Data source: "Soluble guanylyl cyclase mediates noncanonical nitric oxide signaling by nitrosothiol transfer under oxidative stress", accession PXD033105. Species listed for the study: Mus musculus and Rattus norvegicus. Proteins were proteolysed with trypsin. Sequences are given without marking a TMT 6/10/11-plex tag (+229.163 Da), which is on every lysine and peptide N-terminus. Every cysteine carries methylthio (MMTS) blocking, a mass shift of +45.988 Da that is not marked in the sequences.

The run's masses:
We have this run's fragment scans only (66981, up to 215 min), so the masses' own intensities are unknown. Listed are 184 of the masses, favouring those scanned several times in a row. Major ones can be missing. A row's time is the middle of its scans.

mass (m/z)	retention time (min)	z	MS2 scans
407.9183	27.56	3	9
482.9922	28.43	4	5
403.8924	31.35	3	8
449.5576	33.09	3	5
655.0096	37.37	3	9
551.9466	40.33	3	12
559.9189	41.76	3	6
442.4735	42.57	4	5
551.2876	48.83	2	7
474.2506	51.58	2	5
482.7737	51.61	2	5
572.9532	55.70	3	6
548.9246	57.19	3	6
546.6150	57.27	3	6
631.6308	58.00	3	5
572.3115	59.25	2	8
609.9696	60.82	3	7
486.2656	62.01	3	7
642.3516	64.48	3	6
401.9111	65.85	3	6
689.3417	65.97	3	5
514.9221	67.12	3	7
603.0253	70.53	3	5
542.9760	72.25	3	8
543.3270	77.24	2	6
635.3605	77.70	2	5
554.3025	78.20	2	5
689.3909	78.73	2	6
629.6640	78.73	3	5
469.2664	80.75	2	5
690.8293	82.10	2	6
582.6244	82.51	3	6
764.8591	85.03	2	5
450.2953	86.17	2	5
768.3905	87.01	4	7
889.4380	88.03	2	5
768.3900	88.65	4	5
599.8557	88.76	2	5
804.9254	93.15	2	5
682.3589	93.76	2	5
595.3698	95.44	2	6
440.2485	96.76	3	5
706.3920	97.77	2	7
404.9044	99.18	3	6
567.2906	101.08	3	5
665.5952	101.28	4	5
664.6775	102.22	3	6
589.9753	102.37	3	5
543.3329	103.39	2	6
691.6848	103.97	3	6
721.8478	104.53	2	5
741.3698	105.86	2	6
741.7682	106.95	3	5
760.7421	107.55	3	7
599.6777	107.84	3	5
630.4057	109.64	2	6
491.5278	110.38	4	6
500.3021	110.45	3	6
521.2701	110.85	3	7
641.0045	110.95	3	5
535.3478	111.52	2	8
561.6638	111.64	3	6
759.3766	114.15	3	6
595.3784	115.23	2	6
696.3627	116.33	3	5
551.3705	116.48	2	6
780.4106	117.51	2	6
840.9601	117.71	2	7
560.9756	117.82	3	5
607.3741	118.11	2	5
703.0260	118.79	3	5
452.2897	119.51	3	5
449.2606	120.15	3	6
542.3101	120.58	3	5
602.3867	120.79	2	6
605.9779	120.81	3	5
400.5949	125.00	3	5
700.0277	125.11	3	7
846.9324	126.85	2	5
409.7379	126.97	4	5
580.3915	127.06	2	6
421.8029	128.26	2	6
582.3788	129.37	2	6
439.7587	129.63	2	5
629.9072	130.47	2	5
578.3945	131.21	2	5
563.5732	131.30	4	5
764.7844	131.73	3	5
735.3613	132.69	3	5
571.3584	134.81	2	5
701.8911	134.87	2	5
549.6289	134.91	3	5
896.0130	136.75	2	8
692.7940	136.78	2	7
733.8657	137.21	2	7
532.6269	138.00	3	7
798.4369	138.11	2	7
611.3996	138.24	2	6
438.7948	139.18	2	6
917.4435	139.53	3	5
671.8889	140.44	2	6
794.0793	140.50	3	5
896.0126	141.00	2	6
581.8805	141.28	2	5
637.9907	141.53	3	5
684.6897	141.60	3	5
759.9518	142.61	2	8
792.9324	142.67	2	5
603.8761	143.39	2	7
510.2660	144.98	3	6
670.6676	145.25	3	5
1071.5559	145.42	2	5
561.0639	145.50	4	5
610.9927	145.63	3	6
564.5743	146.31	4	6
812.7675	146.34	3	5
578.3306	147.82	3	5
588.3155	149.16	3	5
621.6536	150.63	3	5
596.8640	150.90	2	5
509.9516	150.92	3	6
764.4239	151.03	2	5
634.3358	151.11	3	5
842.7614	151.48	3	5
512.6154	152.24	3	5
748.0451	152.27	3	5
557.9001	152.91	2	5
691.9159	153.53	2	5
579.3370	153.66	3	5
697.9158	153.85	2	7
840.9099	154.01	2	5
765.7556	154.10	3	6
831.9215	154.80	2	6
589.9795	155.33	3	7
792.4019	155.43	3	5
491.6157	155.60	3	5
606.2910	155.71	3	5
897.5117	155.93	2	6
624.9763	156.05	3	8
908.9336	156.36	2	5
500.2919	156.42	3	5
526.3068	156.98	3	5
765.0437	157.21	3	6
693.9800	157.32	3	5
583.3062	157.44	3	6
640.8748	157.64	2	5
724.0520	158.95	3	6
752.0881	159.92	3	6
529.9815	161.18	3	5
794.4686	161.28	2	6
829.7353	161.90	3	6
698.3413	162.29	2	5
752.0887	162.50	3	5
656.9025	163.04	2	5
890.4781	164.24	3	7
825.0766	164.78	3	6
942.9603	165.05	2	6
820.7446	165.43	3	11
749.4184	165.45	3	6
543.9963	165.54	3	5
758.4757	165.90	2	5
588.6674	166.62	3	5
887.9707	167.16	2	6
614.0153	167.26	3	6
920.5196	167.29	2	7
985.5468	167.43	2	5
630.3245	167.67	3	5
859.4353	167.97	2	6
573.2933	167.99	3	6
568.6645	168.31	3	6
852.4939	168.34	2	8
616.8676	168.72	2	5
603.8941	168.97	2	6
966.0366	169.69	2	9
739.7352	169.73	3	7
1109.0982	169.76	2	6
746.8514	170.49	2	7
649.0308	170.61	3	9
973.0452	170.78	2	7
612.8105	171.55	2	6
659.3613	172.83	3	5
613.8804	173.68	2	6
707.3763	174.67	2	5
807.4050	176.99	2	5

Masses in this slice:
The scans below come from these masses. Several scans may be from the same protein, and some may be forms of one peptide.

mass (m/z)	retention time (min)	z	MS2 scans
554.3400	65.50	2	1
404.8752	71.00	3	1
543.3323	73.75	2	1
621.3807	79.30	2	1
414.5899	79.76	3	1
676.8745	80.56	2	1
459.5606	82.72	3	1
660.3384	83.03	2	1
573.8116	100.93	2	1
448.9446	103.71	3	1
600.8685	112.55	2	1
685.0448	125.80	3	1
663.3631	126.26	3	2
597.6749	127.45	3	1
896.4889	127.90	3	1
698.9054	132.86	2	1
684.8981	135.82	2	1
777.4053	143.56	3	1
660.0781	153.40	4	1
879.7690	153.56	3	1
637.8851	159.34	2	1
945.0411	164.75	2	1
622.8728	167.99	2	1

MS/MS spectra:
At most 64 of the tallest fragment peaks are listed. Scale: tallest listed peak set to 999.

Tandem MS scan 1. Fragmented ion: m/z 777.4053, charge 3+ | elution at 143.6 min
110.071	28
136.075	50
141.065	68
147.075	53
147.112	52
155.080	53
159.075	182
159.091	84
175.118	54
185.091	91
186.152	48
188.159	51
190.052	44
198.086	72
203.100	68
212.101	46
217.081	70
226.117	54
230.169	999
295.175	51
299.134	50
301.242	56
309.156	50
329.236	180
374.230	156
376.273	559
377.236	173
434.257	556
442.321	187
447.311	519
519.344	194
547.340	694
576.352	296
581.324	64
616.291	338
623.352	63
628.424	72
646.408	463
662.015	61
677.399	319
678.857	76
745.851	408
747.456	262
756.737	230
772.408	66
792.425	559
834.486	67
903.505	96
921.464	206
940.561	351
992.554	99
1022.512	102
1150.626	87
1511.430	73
Ions assigned: y1 +K 376.273 | y2 +A 447.311 | y3 +E 576.352 | y4 +T 677.399 | y5 +D 792.425 | y6 +E 921.464 | y7 +T 1022.512 | b1 +F 377.236 | b2 +G 434.257 | b3 +I 547.340 | b4 +V 646.408 | b5 +T 747.456 | b6 +S 834.486 | b8 +SA 992.554 | b10 +GT 1150.626 | b7-18 903.505 | a3 519.344 | int. SA-18 141.065 | int. SA 159.075 | int. TT-18 185.091 | int. TT 203.100 | int. DT 217.081 | intact tag 230.169
Interpretation: FGIVTSSAGTGTTEDTEAK
How sure: firm
Next best: -
From: SAP domain-containing ribonucleoprotein (Sarnp, Q498U4, Rattus norvegicus)

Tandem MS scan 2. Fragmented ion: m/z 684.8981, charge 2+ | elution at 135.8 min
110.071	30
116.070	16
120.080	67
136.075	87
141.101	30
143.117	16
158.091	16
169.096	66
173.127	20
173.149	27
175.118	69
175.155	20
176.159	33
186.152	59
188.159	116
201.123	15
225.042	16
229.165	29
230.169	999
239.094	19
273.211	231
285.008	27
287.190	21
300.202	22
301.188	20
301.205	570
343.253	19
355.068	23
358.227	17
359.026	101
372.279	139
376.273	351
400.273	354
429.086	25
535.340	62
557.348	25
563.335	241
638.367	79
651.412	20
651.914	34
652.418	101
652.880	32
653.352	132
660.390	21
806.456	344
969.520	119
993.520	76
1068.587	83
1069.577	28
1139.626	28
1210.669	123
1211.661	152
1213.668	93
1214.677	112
Ions assigned: y1 +K 376.273 | y3 +FD 638.367 | y5 +PA 806.456 | y6 +Y 969.520 | y7 +V 1068.587 | b1 +A 301.205 | b2 +V 400.273 | b3 +Y 563.335 | b4 +P 660.390 | b7 +AFD 993.520 | a1 273.211 | a2 372.279 | a3 535.340 | int. PA-28 141.101 | int. PA 169.096 | Imm-F 120.080 | Imm-Y 136.075 | intact tag 230.169
Interpretation: AVYPAFDK
How sure: firm
Next best: -
From: Mineralization regulator ANKH (Ankh, P58366, Rattus norvegicus)

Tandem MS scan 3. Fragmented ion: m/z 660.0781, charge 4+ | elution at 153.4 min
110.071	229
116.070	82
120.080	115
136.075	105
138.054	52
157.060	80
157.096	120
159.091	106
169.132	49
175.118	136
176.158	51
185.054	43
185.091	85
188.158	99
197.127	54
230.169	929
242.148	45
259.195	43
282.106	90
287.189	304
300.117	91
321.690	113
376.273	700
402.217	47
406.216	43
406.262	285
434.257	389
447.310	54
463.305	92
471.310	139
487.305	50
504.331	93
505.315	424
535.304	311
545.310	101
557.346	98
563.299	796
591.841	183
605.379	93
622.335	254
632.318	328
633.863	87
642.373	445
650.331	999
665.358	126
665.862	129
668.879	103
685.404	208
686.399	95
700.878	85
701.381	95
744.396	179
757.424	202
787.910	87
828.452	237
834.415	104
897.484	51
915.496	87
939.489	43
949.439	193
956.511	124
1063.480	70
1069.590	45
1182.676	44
Ions assigned: y1 +K 376.273 | y2 +E 505.315 | y3 +H 642.373 | y3(2+) 321.690 | y4 +W 828.452 | y5 +Q 956.511 | y6 +L 1069.590 | y6(2+) 535.304 | y7 +L 1182.676 | y7(2+) 591.841 | y8(2+) +M(ox) 665.358 | y9(2+) +A 700.878 | y10(2+) +S 744.396 | y11(2+) +S 787.910 | b1 +G 287.189 | b2 +F 434.257 | b3 +E 563.299 | b4 +S 650.331 | b6 +PS 834.415 | b7 +D 949.439 | b8 +N 1063.480 | y2-18 487.305 | y4-17(2+) 406.216 | y5-17 939.489 | y9-64(2+) 668.879 | b4-18 632.318 | a1 259.195 | a2 406.262 | a4 622.335 | int. SP-28 157.096 | int. SP 185.091 | int. LQ 242.148 | int. PSD-18 282.106 | int. PSD 300.117 | Imm-H 110.071 | Imm-F 120.080 | Imm-W 159.091 | intact tag 230.169 | y8(2+)+i 665.862 | y9(2+)+i 701.381
Interpretation: GFESPSDNSSAM(ox)LLQWHEK
How sure: firm
Next best: -
From: Actin-related protein 2/3 complex subunit 5 (Arpc5, Q4KLF8, Rattus norvegicus)

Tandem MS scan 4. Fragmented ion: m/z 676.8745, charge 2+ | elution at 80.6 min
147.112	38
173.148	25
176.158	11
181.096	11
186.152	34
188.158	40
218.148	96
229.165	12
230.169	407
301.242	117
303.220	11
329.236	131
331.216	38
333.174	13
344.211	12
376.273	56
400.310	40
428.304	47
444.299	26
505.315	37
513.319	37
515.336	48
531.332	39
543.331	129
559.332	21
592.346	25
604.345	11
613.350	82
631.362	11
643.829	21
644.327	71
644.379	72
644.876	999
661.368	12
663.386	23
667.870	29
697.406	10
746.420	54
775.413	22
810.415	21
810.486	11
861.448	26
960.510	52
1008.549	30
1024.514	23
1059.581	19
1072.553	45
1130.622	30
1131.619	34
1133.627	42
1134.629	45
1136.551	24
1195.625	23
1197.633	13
Ions assigned: y1 +K 376.273 | y2 +E 505.315 | y3 +S 592.346 | y4 +A 663.386 | y5 +M(ox) 810.415 | y7 +VD 1024.514 | b1 +V 329.236 | b2 +V 428.304 | b3 +D 543.331 | y5-64 746.420 | y6-64 861.448 | y7-64 960.510 | b5-64 697.406 | a1 301.242 | a2 400.310 | a3 515.336 | prec-64(2+) 644.876 | prec-18(2+) 667.870 | intact tag 230.169
Interpretation: VVDM(ox)ASEK
How sure: firm
Next best: -
From: SAP domain-containing ribonucleoprotein (Sarnp, Q498U4, Rattus norvegicus)

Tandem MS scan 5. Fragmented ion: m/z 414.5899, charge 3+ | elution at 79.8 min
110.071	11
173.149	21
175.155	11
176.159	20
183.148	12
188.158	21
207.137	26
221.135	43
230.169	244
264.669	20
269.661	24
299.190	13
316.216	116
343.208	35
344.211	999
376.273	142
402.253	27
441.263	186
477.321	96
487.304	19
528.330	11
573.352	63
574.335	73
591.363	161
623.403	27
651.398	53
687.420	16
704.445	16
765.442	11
Ions assigned: y1 +K 376.273 | y2 +T 477.321 | y3 +N 591.363 | y4 +I 704.445 | b1 +N 344.211 | b2 +P 441.263 | b4 +PI 651.398 | b5 +N 765.442 | y3-18 573.352 | y3-17 574.335 | y4-17 687.420 | a1 316.216 | a4 623.403 | intact tag 230.169
Interpretation: NPPINTK
How sure: firm
Next best: -
From: Actin-related protein 2/3 complex subunit 5 (Arpc5, Q4KLF8, Rattus norvegicus)

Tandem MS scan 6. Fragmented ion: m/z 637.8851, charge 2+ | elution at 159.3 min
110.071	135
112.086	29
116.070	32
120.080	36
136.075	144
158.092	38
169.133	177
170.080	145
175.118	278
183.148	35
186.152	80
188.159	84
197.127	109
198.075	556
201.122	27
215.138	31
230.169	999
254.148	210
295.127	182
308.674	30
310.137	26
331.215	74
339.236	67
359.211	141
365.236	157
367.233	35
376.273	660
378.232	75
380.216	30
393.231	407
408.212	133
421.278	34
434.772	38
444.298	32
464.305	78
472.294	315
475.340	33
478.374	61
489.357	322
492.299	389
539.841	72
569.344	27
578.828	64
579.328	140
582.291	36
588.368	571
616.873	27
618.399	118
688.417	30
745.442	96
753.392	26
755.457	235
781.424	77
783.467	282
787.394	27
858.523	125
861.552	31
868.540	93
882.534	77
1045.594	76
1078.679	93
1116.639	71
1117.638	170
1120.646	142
Ions assigned: y1 +R 175.118 | y7 783.467 | y8 +V 882.534 | b1 +Y 393.231 | b2 +V 492.299 | b4 +PV 688.417 | b5 +G 745.442 | b6 +L 858.523 | y1-17 158.092 | a1 365.236 | a2 464.305 | int. PVG 254.148 | int. PVGL 367.233 | Imm-R-17 112.086 | Imm-Y 136.075 | intact tag 230.169
Interpretation: YVPVGLLER
How sure: firm
Next best: -
From: tRNA-dihydrouridine(47) synthase [NAD(P)(+)]-like (Dus3l, Q3KRC5, Rattus norvegicus)

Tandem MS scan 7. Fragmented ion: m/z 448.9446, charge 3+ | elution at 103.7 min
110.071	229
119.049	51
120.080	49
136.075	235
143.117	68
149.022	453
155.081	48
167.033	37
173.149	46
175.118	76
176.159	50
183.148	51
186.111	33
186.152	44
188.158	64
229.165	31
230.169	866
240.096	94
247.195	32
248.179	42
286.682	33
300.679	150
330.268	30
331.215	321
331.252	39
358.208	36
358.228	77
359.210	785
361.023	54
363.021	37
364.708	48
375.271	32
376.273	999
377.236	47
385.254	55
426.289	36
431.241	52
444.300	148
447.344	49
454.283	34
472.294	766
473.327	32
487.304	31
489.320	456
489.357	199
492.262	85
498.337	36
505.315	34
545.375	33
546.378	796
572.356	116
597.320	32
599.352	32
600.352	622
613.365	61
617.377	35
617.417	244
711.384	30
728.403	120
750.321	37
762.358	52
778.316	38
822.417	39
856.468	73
Ions assigned: y1 +K 376.273 | y2 +L 489.357 | y3 +G 546.378 | y4 +A 617.417 | b1 +E 359.210 | b2 +L 472.294 | b3 +Q 600.352 | b4 +Q 728.403 | b6 +AG 856.468 | b2-18 454.283 | b4-17 711.384 | a1 331.215 | a2 444.300 | a3 572.356 | intact tag 230.169
Interpretation: ELQQAGLK
How sure: firm
Next best: -
From: Nuclear mitotic apparatus protein 1 (Numa1, F1LW91, Rattus norvegicus)

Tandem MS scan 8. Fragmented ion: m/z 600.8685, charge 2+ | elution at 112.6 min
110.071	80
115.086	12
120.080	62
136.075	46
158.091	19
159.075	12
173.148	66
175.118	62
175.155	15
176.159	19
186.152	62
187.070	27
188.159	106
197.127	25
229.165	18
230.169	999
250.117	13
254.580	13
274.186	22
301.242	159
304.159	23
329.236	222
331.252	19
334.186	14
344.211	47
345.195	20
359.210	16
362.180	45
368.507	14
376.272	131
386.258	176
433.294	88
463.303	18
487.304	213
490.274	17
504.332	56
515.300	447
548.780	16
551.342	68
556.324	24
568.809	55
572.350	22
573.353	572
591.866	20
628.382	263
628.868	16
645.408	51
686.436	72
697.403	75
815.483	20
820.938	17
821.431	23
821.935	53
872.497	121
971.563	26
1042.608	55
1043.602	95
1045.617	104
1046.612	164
Ions assigned: none
Interpretation: no reliable match

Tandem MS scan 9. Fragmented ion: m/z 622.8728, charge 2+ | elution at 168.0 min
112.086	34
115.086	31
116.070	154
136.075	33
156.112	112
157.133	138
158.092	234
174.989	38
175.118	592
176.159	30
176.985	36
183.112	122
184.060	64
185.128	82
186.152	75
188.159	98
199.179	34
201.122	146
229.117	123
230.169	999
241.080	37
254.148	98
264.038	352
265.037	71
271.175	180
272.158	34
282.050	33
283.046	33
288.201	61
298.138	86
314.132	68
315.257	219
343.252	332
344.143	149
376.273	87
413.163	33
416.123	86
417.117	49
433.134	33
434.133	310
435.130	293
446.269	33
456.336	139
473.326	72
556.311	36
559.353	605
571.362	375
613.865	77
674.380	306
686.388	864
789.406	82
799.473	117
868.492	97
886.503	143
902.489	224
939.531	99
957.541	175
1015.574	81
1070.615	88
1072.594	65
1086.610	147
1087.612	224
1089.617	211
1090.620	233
Ions assigned: y1 +R 175.118 | y2 +L 288.201 | y4 +SA 446.269 | y5 +L 559.353 | y6 +D 674.380 | y7 +D 789.406 | y8 +L 902.489 | b1 +L 343.252 | b2 +L 456.336 | b3 +D 571.362 | b4 +D 686.388 | b5 +L 799.473 | b6 +S 886.503 | b7 +A 957.541 | b8 +L 1070.615 | y1-17 158.092 | y2-17 271.175 | b6-18 868.492 | b7-18 939.531 | a1 315.257 | prec-18(2+) 613.865 | int. AL-28 157.133 | int. LS-18 183.112 | int. AL 185.128 | int. LS 201.122 | int. LD 229.117 | int. LSA-18 254.148 | int. LSA 272.158 | int. LDD 344.143 | Imm-R-17 112.086 | intact tag 230.169
Interpretation: LLDDLSALR
How sure: firm
Next best: -
From: Nuclear mitotic apparatus protein 1 (Numa1, F1LW91, Rattus norvegicus)

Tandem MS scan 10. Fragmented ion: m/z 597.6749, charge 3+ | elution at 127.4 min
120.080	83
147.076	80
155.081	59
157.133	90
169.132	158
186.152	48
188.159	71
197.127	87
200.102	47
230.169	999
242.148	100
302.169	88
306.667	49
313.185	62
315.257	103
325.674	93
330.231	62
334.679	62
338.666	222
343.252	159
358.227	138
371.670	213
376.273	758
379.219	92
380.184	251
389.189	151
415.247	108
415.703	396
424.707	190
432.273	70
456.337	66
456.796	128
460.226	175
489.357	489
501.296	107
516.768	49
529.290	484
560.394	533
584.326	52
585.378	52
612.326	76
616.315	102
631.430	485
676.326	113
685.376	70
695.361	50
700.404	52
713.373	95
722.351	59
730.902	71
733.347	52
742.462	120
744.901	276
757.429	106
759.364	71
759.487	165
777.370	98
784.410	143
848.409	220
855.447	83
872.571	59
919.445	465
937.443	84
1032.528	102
Ions assigned: y1 +K 376.273 | y2 +L 489.357 | y3 +A 560.394 | y4 +A 631.430 | y5 +Q 759.487 | y6 +L 872.571 | b1 +Q 358.227 | b2 +G 415.247 | b3 +N 529.290 | b4 +M(ox) 676.326 | b5 +T 777.370 | b6 +A 848.409 | b7 +A 919.445 | b8 +L 1032.528 | y5-17 742.462 | b4-64 612.326 | b5-64 713.373 | b5-18 759.364 | b6-64 784.410 | b7-64 855.447 | a1 330.231 | a3 501.296 | int. QA 200.102 | int. LQ 242.148 | int. ALQ 313.185 | intact tag 230.169
Interpretation: QGNM(ox)TAALQAALK
How sure: firm
Next best: -
From: Actin-related protein 2/3 complex subunit 5 (Arpc5, Q4KLF8, Rattus norvegicus)

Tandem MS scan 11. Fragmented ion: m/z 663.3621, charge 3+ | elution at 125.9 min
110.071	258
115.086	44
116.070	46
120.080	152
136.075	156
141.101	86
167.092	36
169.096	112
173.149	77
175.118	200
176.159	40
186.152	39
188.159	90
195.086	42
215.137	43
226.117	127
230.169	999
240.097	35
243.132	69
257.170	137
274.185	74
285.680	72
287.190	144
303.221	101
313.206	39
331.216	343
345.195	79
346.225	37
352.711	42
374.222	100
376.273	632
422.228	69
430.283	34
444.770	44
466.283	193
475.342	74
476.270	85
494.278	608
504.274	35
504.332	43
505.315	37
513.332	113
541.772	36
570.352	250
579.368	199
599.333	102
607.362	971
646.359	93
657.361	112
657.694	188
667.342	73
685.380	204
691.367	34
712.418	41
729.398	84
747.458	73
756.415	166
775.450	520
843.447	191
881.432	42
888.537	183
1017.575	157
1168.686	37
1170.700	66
Ions assigned: y1 +K 376.273 | y2 +H 513.332 | y2(2+) 257.170 | y3 +G 570.352 | y3(2+) 285.680 | y4 +D 685.380 | y5 +A 756.415 | y6 +S 843.447 | y6(2+) 422.228 | y11(2+) 691.367 | b1 +T 331.216 | b2 +Y 494.278 | b3 +I 607.362 | b5 +PA 775.450 | b6 +L 888.537 | b7 +E 1017.575 | y8-18(2+) 541.772 | b2-18 476.270 | a1 303.221 | a2 466.283 | a3 579.368 | a5 747.458 | prec-18(3+) 657.361 | prec-17(3+) 657.694 | int. PA-28 141.101 | int. GH-28 167.092 | int. PA 169.096 | int. GH 195.086 | int. LE-28 215.137 | int. LE 243.132 | Imm-H 110.071 | Imm-Y 136.075 | intact tag 230.169
Interpretation: TYIPALEQSADGHK
How sure: firm
Next best: -
From: RNA-binding protein 10 (Rbm10, P70501, Rattus norvegicus)

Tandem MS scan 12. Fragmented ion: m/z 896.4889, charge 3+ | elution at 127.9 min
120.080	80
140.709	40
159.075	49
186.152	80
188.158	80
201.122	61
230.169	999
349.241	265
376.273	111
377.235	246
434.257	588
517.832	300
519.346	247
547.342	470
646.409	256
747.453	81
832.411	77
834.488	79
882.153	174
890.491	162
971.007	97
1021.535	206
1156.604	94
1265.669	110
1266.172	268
Relative to scan 1, the neutral mass is about 357.25 Da heavier. Recurring here: scan 1's b1, b2, b3, b4, b5, b6 and y1.
Ions assigned: y1 +K 376.273 | y5(2+) 517.832 | y15(2+) 971.007 | y16(2+) +T 1021.535 | b1 +F 377.235 | b2 +G 434.257 | b3 +I 547.342 | b4 +V 646.409 | b5 +T 747.453 | b6 +S 834.488 | b19(2+) 1156.604 | a1 349.241 | a3 519.346 | prec-18(3+) 890.491 | int. SA 159.075 | int. VT 201.122 | Imm-F 120.080 | intact tag 230.169
Interpretation: FGIVTSSAGTGTTEDTEAKK
How sure: good
Next best: -
From: SAP domain-containing ribonucleoprotein (Sarnp, Q498U4, Rattus norvegicus)

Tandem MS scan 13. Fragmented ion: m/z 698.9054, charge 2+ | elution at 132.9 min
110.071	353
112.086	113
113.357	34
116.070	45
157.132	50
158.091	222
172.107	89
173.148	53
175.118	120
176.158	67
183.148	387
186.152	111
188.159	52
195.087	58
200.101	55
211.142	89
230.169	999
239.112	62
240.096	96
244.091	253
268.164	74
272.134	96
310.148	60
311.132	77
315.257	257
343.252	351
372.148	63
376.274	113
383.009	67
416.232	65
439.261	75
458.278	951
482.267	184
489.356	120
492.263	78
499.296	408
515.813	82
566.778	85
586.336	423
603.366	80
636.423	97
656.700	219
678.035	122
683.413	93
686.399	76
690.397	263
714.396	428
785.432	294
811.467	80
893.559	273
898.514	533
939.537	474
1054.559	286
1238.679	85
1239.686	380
Ions assigned: y1 +R 175.118 | y5 499.296 | y7 +AL 683.413 | y8 +Q 811.467 | y9 +Q 939.537 | y10 +D 1054.559 | b1 +L 343.252 | b2 +D 458.278 | b3 +Q 586.336 | b4 +Q 714.396 | b5 +A 785.432 | b6 +L 898.514 | y1-17 158.091 | y3-17 272.134 | y5-17 482.267 | a1 315.257 | a4 686.399 | prec-17(2+) 690.397 | int. QA-28 172.107 | int. LP-28 183.148 | int. QA 200.101 | int. LP 211.142 | int. DQ 244.091 | int. PLG 268.164 | int. DQQ 372.148 | Imm-R-17 112.086 | intact tag 230.169
Interpretation: LDQQALPLGGR
How sure: firm
Next best: -
From: RNA-binding protein 10 (Rbm10, P70501, Rattus norvegicus)

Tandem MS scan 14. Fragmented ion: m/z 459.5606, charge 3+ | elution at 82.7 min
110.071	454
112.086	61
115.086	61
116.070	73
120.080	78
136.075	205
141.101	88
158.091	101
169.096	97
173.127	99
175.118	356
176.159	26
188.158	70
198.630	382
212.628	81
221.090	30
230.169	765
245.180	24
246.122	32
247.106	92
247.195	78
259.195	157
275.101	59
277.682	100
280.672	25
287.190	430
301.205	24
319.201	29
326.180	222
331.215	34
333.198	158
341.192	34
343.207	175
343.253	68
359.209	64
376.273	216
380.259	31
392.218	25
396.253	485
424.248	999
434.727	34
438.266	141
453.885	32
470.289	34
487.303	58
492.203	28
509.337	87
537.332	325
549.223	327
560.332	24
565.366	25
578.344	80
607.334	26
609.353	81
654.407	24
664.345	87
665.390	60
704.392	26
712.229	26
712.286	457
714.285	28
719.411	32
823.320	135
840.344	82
Ions assigned: y1 +R 175.118 | y3 +PA 343.207 | y4 +C 492.203 | y5 +G 549.223 | y6 +Y 712.286 | y7 +Q 840.344 | b1 +G 287.190 | b2 +H 424.248 | b2(2+) 212.628 | b3 +L 537.332 | b4 +Q 665.390 | b4(2+) 333.198 | y1-17 158.091 | y3-17 326.180 | y7-17 823.320 | b6-17(2+) 434.727 | a1 259.195 | a2 396.253 | a3 509.337 | prec-17(3+) 453.885 | int. PA-28 141.101 | int. PA 169.096 | int. YG 221.090 | Imm-H 110.071 | Imm-R-17 112.086 | Imm-Y 136.075 | intact tag 230.169
Interpretation: GHLQYGCPAR
How sure: firm
Next best: -
From: Zinc finger CCHC domain-containing protein 7 (Zcchc7, B1WC15, Rattus norvegicus)

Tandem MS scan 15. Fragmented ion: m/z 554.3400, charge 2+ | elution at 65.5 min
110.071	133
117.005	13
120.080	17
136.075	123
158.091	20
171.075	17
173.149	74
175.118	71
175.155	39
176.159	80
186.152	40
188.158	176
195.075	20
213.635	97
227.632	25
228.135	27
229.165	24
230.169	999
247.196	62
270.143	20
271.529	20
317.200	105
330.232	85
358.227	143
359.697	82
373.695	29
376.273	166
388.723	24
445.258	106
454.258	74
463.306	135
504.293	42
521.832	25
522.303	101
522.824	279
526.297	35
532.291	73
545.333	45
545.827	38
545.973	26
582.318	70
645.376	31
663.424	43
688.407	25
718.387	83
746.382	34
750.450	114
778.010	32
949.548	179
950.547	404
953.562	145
Ions assigned: y1 +K 376.273 | y2 +S 463.306 | y4 +LS 663.424 | y5 +S 750.450 | b2 +GA 358.227 | b3 +S 445.258 | b5 +LS 645.376 | a2 330.232 | prec-18(2+) 545.333 | prec-17(2+) 545.827 | intact tag 230.169
Interpretation: GASLSSK
How sure: good
Next best: -
From: Calcineurin B homologous protein 3 (Tescl, Q9DAJ7, Mus musculus)

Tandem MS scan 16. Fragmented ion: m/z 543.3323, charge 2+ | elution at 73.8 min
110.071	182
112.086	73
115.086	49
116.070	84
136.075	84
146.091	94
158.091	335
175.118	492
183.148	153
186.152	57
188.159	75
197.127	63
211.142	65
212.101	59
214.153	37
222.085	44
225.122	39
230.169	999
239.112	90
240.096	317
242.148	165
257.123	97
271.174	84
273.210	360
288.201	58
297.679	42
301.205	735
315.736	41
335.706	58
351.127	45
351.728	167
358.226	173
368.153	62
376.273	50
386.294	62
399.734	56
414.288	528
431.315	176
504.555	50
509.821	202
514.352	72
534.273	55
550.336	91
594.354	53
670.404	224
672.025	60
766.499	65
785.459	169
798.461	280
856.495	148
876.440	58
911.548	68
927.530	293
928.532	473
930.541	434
Ions assigned: y1 +R 175.118 | y2 +L 288.201 | y6 785.459 | b1 +A 301.205 | b2 +L 414.288 | b4 +QQ 670.404 | b5 +Q 798.461 | b6 +L 911.548 | y1-17 158.091 | y2-17 271.174 | a1 273.210 | a2 386.294 | a3 514.352 | Imm-R-17 112.086 | intact tag 230.169
Interpretation: ALQQQLR
How sure: good
Next best: -
From: tRNA-dihydrouridine(47) synthase [NAD(P)(+)]-like (Dus3l, Q3KRC5, Rattus norvegicus)

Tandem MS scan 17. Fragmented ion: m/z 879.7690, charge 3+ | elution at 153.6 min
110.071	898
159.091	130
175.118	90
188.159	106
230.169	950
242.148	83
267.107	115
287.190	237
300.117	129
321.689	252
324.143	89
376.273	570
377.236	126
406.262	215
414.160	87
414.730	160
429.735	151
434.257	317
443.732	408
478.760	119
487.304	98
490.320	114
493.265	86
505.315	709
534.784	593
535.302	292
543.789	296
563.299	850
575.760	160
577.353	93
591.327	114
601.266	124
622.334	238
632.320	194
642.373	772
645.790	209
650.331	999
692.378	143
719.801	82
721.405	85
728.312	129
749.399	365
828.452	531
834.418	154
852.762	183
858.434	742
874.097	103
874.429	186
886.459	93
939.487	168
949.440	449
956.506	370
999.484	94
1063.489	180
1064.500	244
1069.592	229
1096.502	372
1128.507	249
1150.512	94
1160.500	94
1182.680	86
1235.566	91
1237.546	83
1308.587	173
The same neutral mass as scan 3, in a different charge state and at about the same time. Recurring here: scan 3's y2, y3, y3(2+), y4, y5, y6, y6(2+) and y7.
Ions assigned: y1 +K 376.273 | y2 +E 505.315 | y3 +H 642.373 | y3(2+) 321.689 | y4 +W 828.452 | y4(2+) 414.730 | y5 +Q 956.506 | y5(2+) 478.760 | y6 +L 1069.592 | y6(2+) 535.302 | y7 +L 1182.680 | b1 +G 287.190 | b2 +F 434.257 | b3 +E 563.299 | b4 +S 650.331 | b6 +PS 834.418 | b7 +D 949.440 | b8 +N 1063.489 | b9 +S 1150.512 | b10 +S 1237.546 | b11 +A 1308.587 | y2-18 487.304 | y5-17 939.487 | b4-18 632.320 | a2 406.262 | a4 622.334 | prec-64(3+) 858.434 | prec-17(3+) 874.097 | int. LQ 242.148 | int. HE 267.107 | int. PSD 300.117 | int. WH 324.143 | int. PSDN 414.160 | Imm-H 110.071 | Imm-W 159.091 | intact tag 230.169 | prec-17(3+)+i 874.429
Interpretation: GFESPSDNSSAM(ox)LLQWHEK
How sure: firm
Next best: -
From: Actin-related protein 2/3 complex subunit 5 (Arpc5, Q4KLF8, Rattus norvegicus)

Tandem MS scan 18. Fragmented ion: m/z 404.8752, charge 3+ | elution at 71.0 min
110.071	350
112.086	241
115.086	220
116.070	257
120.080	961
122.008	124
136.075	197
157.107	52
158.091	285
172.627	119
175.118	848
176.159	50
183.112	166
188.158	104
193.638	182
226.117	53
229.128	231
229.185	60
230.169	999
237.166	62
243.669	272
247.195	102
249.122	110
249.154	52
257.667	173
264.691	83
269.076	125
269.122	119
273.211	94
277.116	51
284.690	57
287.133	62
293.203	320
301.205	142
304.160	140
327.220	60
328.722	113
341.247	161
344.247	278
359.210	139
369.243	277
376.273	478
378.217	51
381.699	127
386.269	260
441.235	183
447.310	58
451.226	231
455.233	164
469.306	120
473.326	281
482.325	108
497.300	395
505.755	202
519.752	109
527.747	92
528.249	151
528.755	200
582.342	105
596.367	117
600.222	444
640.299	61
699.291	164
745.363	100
Ions assigned: y1 +R 175.118 | y2 +E 304.160 | y3 +F 451.226 | y3(2+) 226.117 | y4 +C 600.222 | y5 +V 699.291 | b1 +R 386.269 | b1(2+) 193.638 | b2(2+) +Q 257.667 | b4(2+) +VC 381.699 | b5(2+) +F 455.233 | b6(2+) +E 519.752 | y1-18 157.107 | y1-17 158.091 | y2-17 287.133 | b2-17 497.300 | b2-17(2+) 249.154 | b3-17 596.367 | b4-17 745.363 | Imm-R-17 112.086 | Imm-F 120.080 | intact tag 230.169
Interpretation: RQVCFER
How sure: firm
Next best: -
From: tRNA-dihydrouridine(47) synthase [NAD(P)(+)]-like (Dus3l, Q3KRC5, Rattus norvegicus)

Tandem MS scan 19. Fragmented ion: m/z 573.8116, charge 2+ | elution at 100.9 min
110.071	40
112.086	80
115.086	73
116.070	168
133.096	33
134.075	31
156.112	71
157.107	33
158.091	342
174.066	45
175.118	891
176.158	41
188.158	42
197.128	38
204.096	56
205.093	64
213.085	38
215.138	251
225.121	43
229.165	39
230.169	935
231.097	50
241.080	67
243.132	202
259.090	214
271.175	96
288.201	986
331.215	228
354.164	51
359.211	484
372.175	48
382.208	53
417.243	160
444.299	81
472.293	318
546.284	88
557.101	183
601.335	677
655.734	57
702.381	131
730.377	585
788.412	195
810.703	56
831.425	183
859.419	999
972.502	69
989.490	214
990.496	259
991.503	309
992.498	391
Ions assigned: y1 +R 175.118 | y2 +L 288.201 | y3 +E 417.243 | y4 +E 546.284 | y6 +LE 788.412 | b1 +E 359.211 | b2 +L 472.293 | b3 +E 601.335 | b4 +E 730.377 | b5 +E 859.419 | b6 +L 972.502 | y1-18 157.107 | y1-17 158.091 | y2-17 271.175 | a1 331.215 | a2 444.299 | a4 702.381 | a5 831.425 | int. LE-28 215.138 | int. LE-18 225.121 | int. EE-28 231.097 | int. EE-18 241.080 | int. LE 243.132 | int. EE 259.090 | int. LEE-18 354.164 | int. LEE 372.175 | Imm-R-17 112.086 | intact tag 230.169
Interpretation: ELEEELR
How sure: fair
Next best: EIEEELR - speculative
From: C-Jun-amino-terminal kinase-interacting protein 4 (Spag9, Q58A65, Mus musculus) (or a close relative)

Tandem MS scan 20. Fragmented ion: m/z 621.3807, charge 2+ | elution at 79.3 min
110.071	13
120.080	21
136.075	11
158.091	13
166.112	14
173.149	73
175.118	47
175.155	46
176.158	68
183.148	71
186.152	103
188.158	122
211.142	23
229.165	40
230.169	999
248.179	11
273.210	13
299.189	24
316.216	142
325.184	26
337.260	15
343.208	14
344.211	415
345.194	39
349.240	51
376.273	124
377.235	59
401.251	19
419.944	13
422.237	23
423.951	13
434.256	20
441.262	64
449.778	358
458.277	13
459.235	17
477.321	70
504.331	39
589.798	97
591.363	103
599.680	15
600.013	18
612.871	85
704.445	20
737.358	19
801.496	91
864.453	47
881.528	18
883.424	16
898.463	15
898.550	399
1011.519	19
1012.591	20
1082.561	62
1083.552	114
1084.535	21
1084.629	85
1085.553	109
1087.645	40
Same neutral mass as scan 5, in a different charge state and at about the same time. Shared peaks include that scan's b1, b2, y1, y2, y3 and y4.
Ions assigned: y1 +K 376.273 | y2 +T 477.321 | y3 +N 591.363 | y4 +I 704.445 | y5 +P 801.496 | y5(2+) 401.251 | y6 +P 898.550 | y6(2+) 449.778 | b1 +N 344.211 | b2 +P 441.262 | y6-17 881.528 | a1 316.216 | prec-17(2+) 612.871 | int. PI-28 183.148 | int. PI 211.142 | int. PIN 325.184 | int. PPIN 422.237 | intact tag 230.169
Interpretation: NPPINTK
How sure: firm
Next best: -
From: Actin-related protein 2/3 complex subunit 5 (Arpc5, Q4KLF8, Rattus norvegicus)

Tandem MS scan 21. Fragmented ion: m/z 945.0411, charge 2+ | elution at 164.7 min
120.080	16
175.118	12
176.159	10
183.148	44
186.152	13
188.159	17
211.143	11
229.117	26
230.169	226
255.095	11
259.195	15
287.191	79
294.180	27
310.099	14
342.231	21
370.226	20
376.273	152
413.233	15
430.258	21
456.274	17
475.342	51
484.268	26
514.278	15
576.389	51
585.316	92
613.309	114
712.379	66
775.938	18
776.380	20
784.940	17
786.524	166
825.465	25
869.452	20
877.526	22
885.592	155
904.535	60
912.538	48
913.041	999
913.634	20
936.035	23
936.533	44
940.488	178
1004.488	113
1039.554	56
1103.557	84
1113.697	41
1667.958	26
Ions assigned: y1 +K 376.273 | y2 +V 475.342 | y3 +T 576.389 | y5 +PL 786.524 | y6 +V 885.592 | y8 +LD 1113.697 | b1 +G 287.191 | b5 776.380 | b7 +LD 1004.488 | b8 +V 1103.557 | b2-64 370.226 | b3-64 484.268 | b4-64 613.309 | b5-64 712.379 | b6-64 825.465 | b7-64 940.488 | b8-64 1039.554 | a1 259.195 | prec-64(2+) 913.041 | prec-18(2+) 936.035 | prec-17(2+) 936.533 | intact tag 230.169
Interpretation: GM(ox)NEVLDVPLTVK
How sure: firm
Next best: -
From: tRNA-dihydrouridine(47) synthase [NAD(P)(+)]-like (Dus3l, Q3KRC5, Rattus norvegicus)

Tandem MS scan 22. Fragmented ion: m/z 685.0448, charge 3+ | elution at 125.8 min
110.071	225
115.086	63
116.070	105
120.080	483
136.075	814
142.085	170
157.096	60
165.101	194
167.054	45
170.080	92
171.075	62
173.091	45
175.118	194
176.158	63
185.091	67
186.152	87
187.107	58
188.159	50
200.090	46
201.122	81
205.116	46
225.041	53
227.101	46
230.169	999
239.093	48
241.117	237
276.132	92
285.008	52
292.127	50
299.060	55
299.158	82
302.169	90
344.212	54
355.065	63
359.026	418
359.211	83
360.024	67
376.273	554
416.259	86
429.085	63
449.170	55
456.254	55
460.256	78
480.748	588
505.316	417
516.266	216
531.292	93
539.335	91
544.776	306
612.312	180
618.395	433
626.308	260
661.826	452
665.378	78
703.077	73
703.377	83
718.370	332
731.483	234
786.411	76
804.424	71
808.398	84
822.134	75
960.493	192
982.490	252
Ions assigned: y1 +K 376.273 | y2 +E 505.316 | y3 +L 618.395 | y4 +I 731.483 | b7 960.493 | b7(2+) 480.748 | b8(2+) +A 516.266 | b9(2+) +G 544.776 | b10(2+) +Y 626.308 | b11(2+) +A 661.826 | b12(2+) +I 718.370 | int. AT 173.091 | int. AGY 292.127 | Imm-Y 136.075 | intact tag 230.169
Interpretation: RESATADAGYAILEK
How sure: firm
Next best: -
From: RNA-binding protein 10 (Rbm10, P70501, Rattus norvegicus)

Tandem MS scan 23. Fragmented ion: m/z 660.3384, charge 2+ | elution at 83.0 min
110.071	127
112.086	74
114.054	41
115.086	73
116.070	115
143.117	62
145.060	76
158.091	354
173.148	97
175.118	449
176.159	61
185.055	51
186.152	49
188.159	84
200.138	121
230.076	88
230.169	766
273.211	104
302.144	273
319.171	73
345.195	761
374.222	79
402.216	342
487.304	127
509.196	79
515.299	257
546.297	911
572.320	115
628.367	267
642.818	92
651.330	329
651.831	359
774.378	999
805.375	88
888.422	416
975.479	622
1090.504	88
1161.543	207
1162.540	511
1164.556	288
Ions assigned: y1 +R 175.118 | y3 +GS 319.171 | y5 +NI 546.297 | y8 +GSD 805.375 | y10 +GL 975.479 | b1 +D 345.195 | b2 +G 402.216 | b3 +L 515.299 | b4 +G 572.320 | b6 +SD 774.378 | b7 +N 888.422 | y1-17 158.091 | y3-17 302.144 | a2 374.222 | a3 487.304 | prec-18(2+) 651.330 | prec-17(2+) 651.831 | int. GS 145.060 | int. DN 230.076 | Imm-R-17 112.086 | intact tag 230.169
Interpretation: DGLGSDNIGSR
How sure: firm
Next best: -
From: RNA-binding protein 10 (Rbm10, P70501, Rattus norvegicus)

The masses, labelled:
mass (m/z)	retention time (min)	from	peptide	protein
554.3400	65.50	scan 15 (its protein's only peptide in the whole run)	GASLSSK	Tescl (rests on one peptide)
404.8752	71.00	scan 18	RQVCFER	Dus3l
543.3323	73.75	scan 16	ALQQQLR	Dus3l
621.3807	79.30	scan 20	NPPINTK	Arpc5
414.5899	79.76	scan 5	NPPINTK	Arpc5
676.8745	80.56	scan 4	VVDM(ox)ASEK	Sarnp
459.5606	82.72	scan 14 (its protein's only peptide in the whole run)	GHLQYGCPAR	Zcchc7 (rests on one peptide)
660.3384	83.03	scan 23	DGLGSDNIGSR	Rbm10
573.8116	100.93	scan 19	ELEEELR (I or L uncertain)	Spag9 (or a close relative)
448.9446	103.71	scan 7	ELQQAGLK	Numa1
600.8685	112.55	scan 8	unassigned	-
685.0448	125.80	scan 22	RESATADAGYAILEK	Rbm10
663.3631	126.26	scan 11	TYIPALEQSADGHK	Rbm10
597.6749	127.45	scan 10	QGNM(ox)TAALQAALK	Arpc5
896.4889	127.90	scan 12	FGIVTSSAGTGTTEDTEAKK	Sarnp
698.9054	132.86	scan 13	LDQQALPLGGR	Rbm10
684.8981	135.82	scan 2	AVYPAFDK	Ankh
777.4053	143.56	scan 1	FGIVTSSAGTGTTEDTEAK	Sarnp
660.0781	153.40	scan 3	GFESPSDNSSAM(ox)LLQWHEK	Arpc5
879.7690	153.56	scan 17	GFESPSDNSSAM(ox)LLQWHEK	Arpc5
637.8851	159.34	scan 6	YVPVGLLER	Dus3l
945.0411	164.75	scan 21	GM(ox)NEVLDVPLTVK	Dus3l
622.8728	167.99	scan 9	LLDDLSALR	Numa1

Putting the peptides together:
- Scans 1, 4 and 12: 3 peptides of SAP domain-containing ribonucleoprotein (Sarnp, Q498U4, Rattus norvegicus). These scans cover residues 81-88 and 181-200 of its 210 residues.
- Scans 3, 5, 10, 17 and 20: 3 peptides of Actin-related protein 2/3 complex subunit 5 (Arpc5, Q4KLF8, Rattus norvegicus). These scans cover residues 48-67 and 113-131 of its 151 residues.
- Scans 6, 16, 18 and 21: 4 peptides of tRNA-dihydrouridine(47) synthase [NAD(P)(+)]-like (Dus3l, Q3KRC5, Rattus norvegicus). These scans cover residues 205-211, 213-219, 413-425 and 575-583 of its 640 residues.
- Scans 7 and 9: 2 peptides of Nuclear mitotic apparatus protein 1 (Numa1, F1LW91, Rattus norvegicus). These scans cover residues 887-895 and 1652-1659 of its 2106 residues.
- Scans 11, 13, 22 and 23: 4 peptides of RNA-binding protein 10 (Rbm10, P70501, Rattus norvegicus). These scans cover residues 176-186, 536-549, 607-621 and 776-786 of its 852 residues.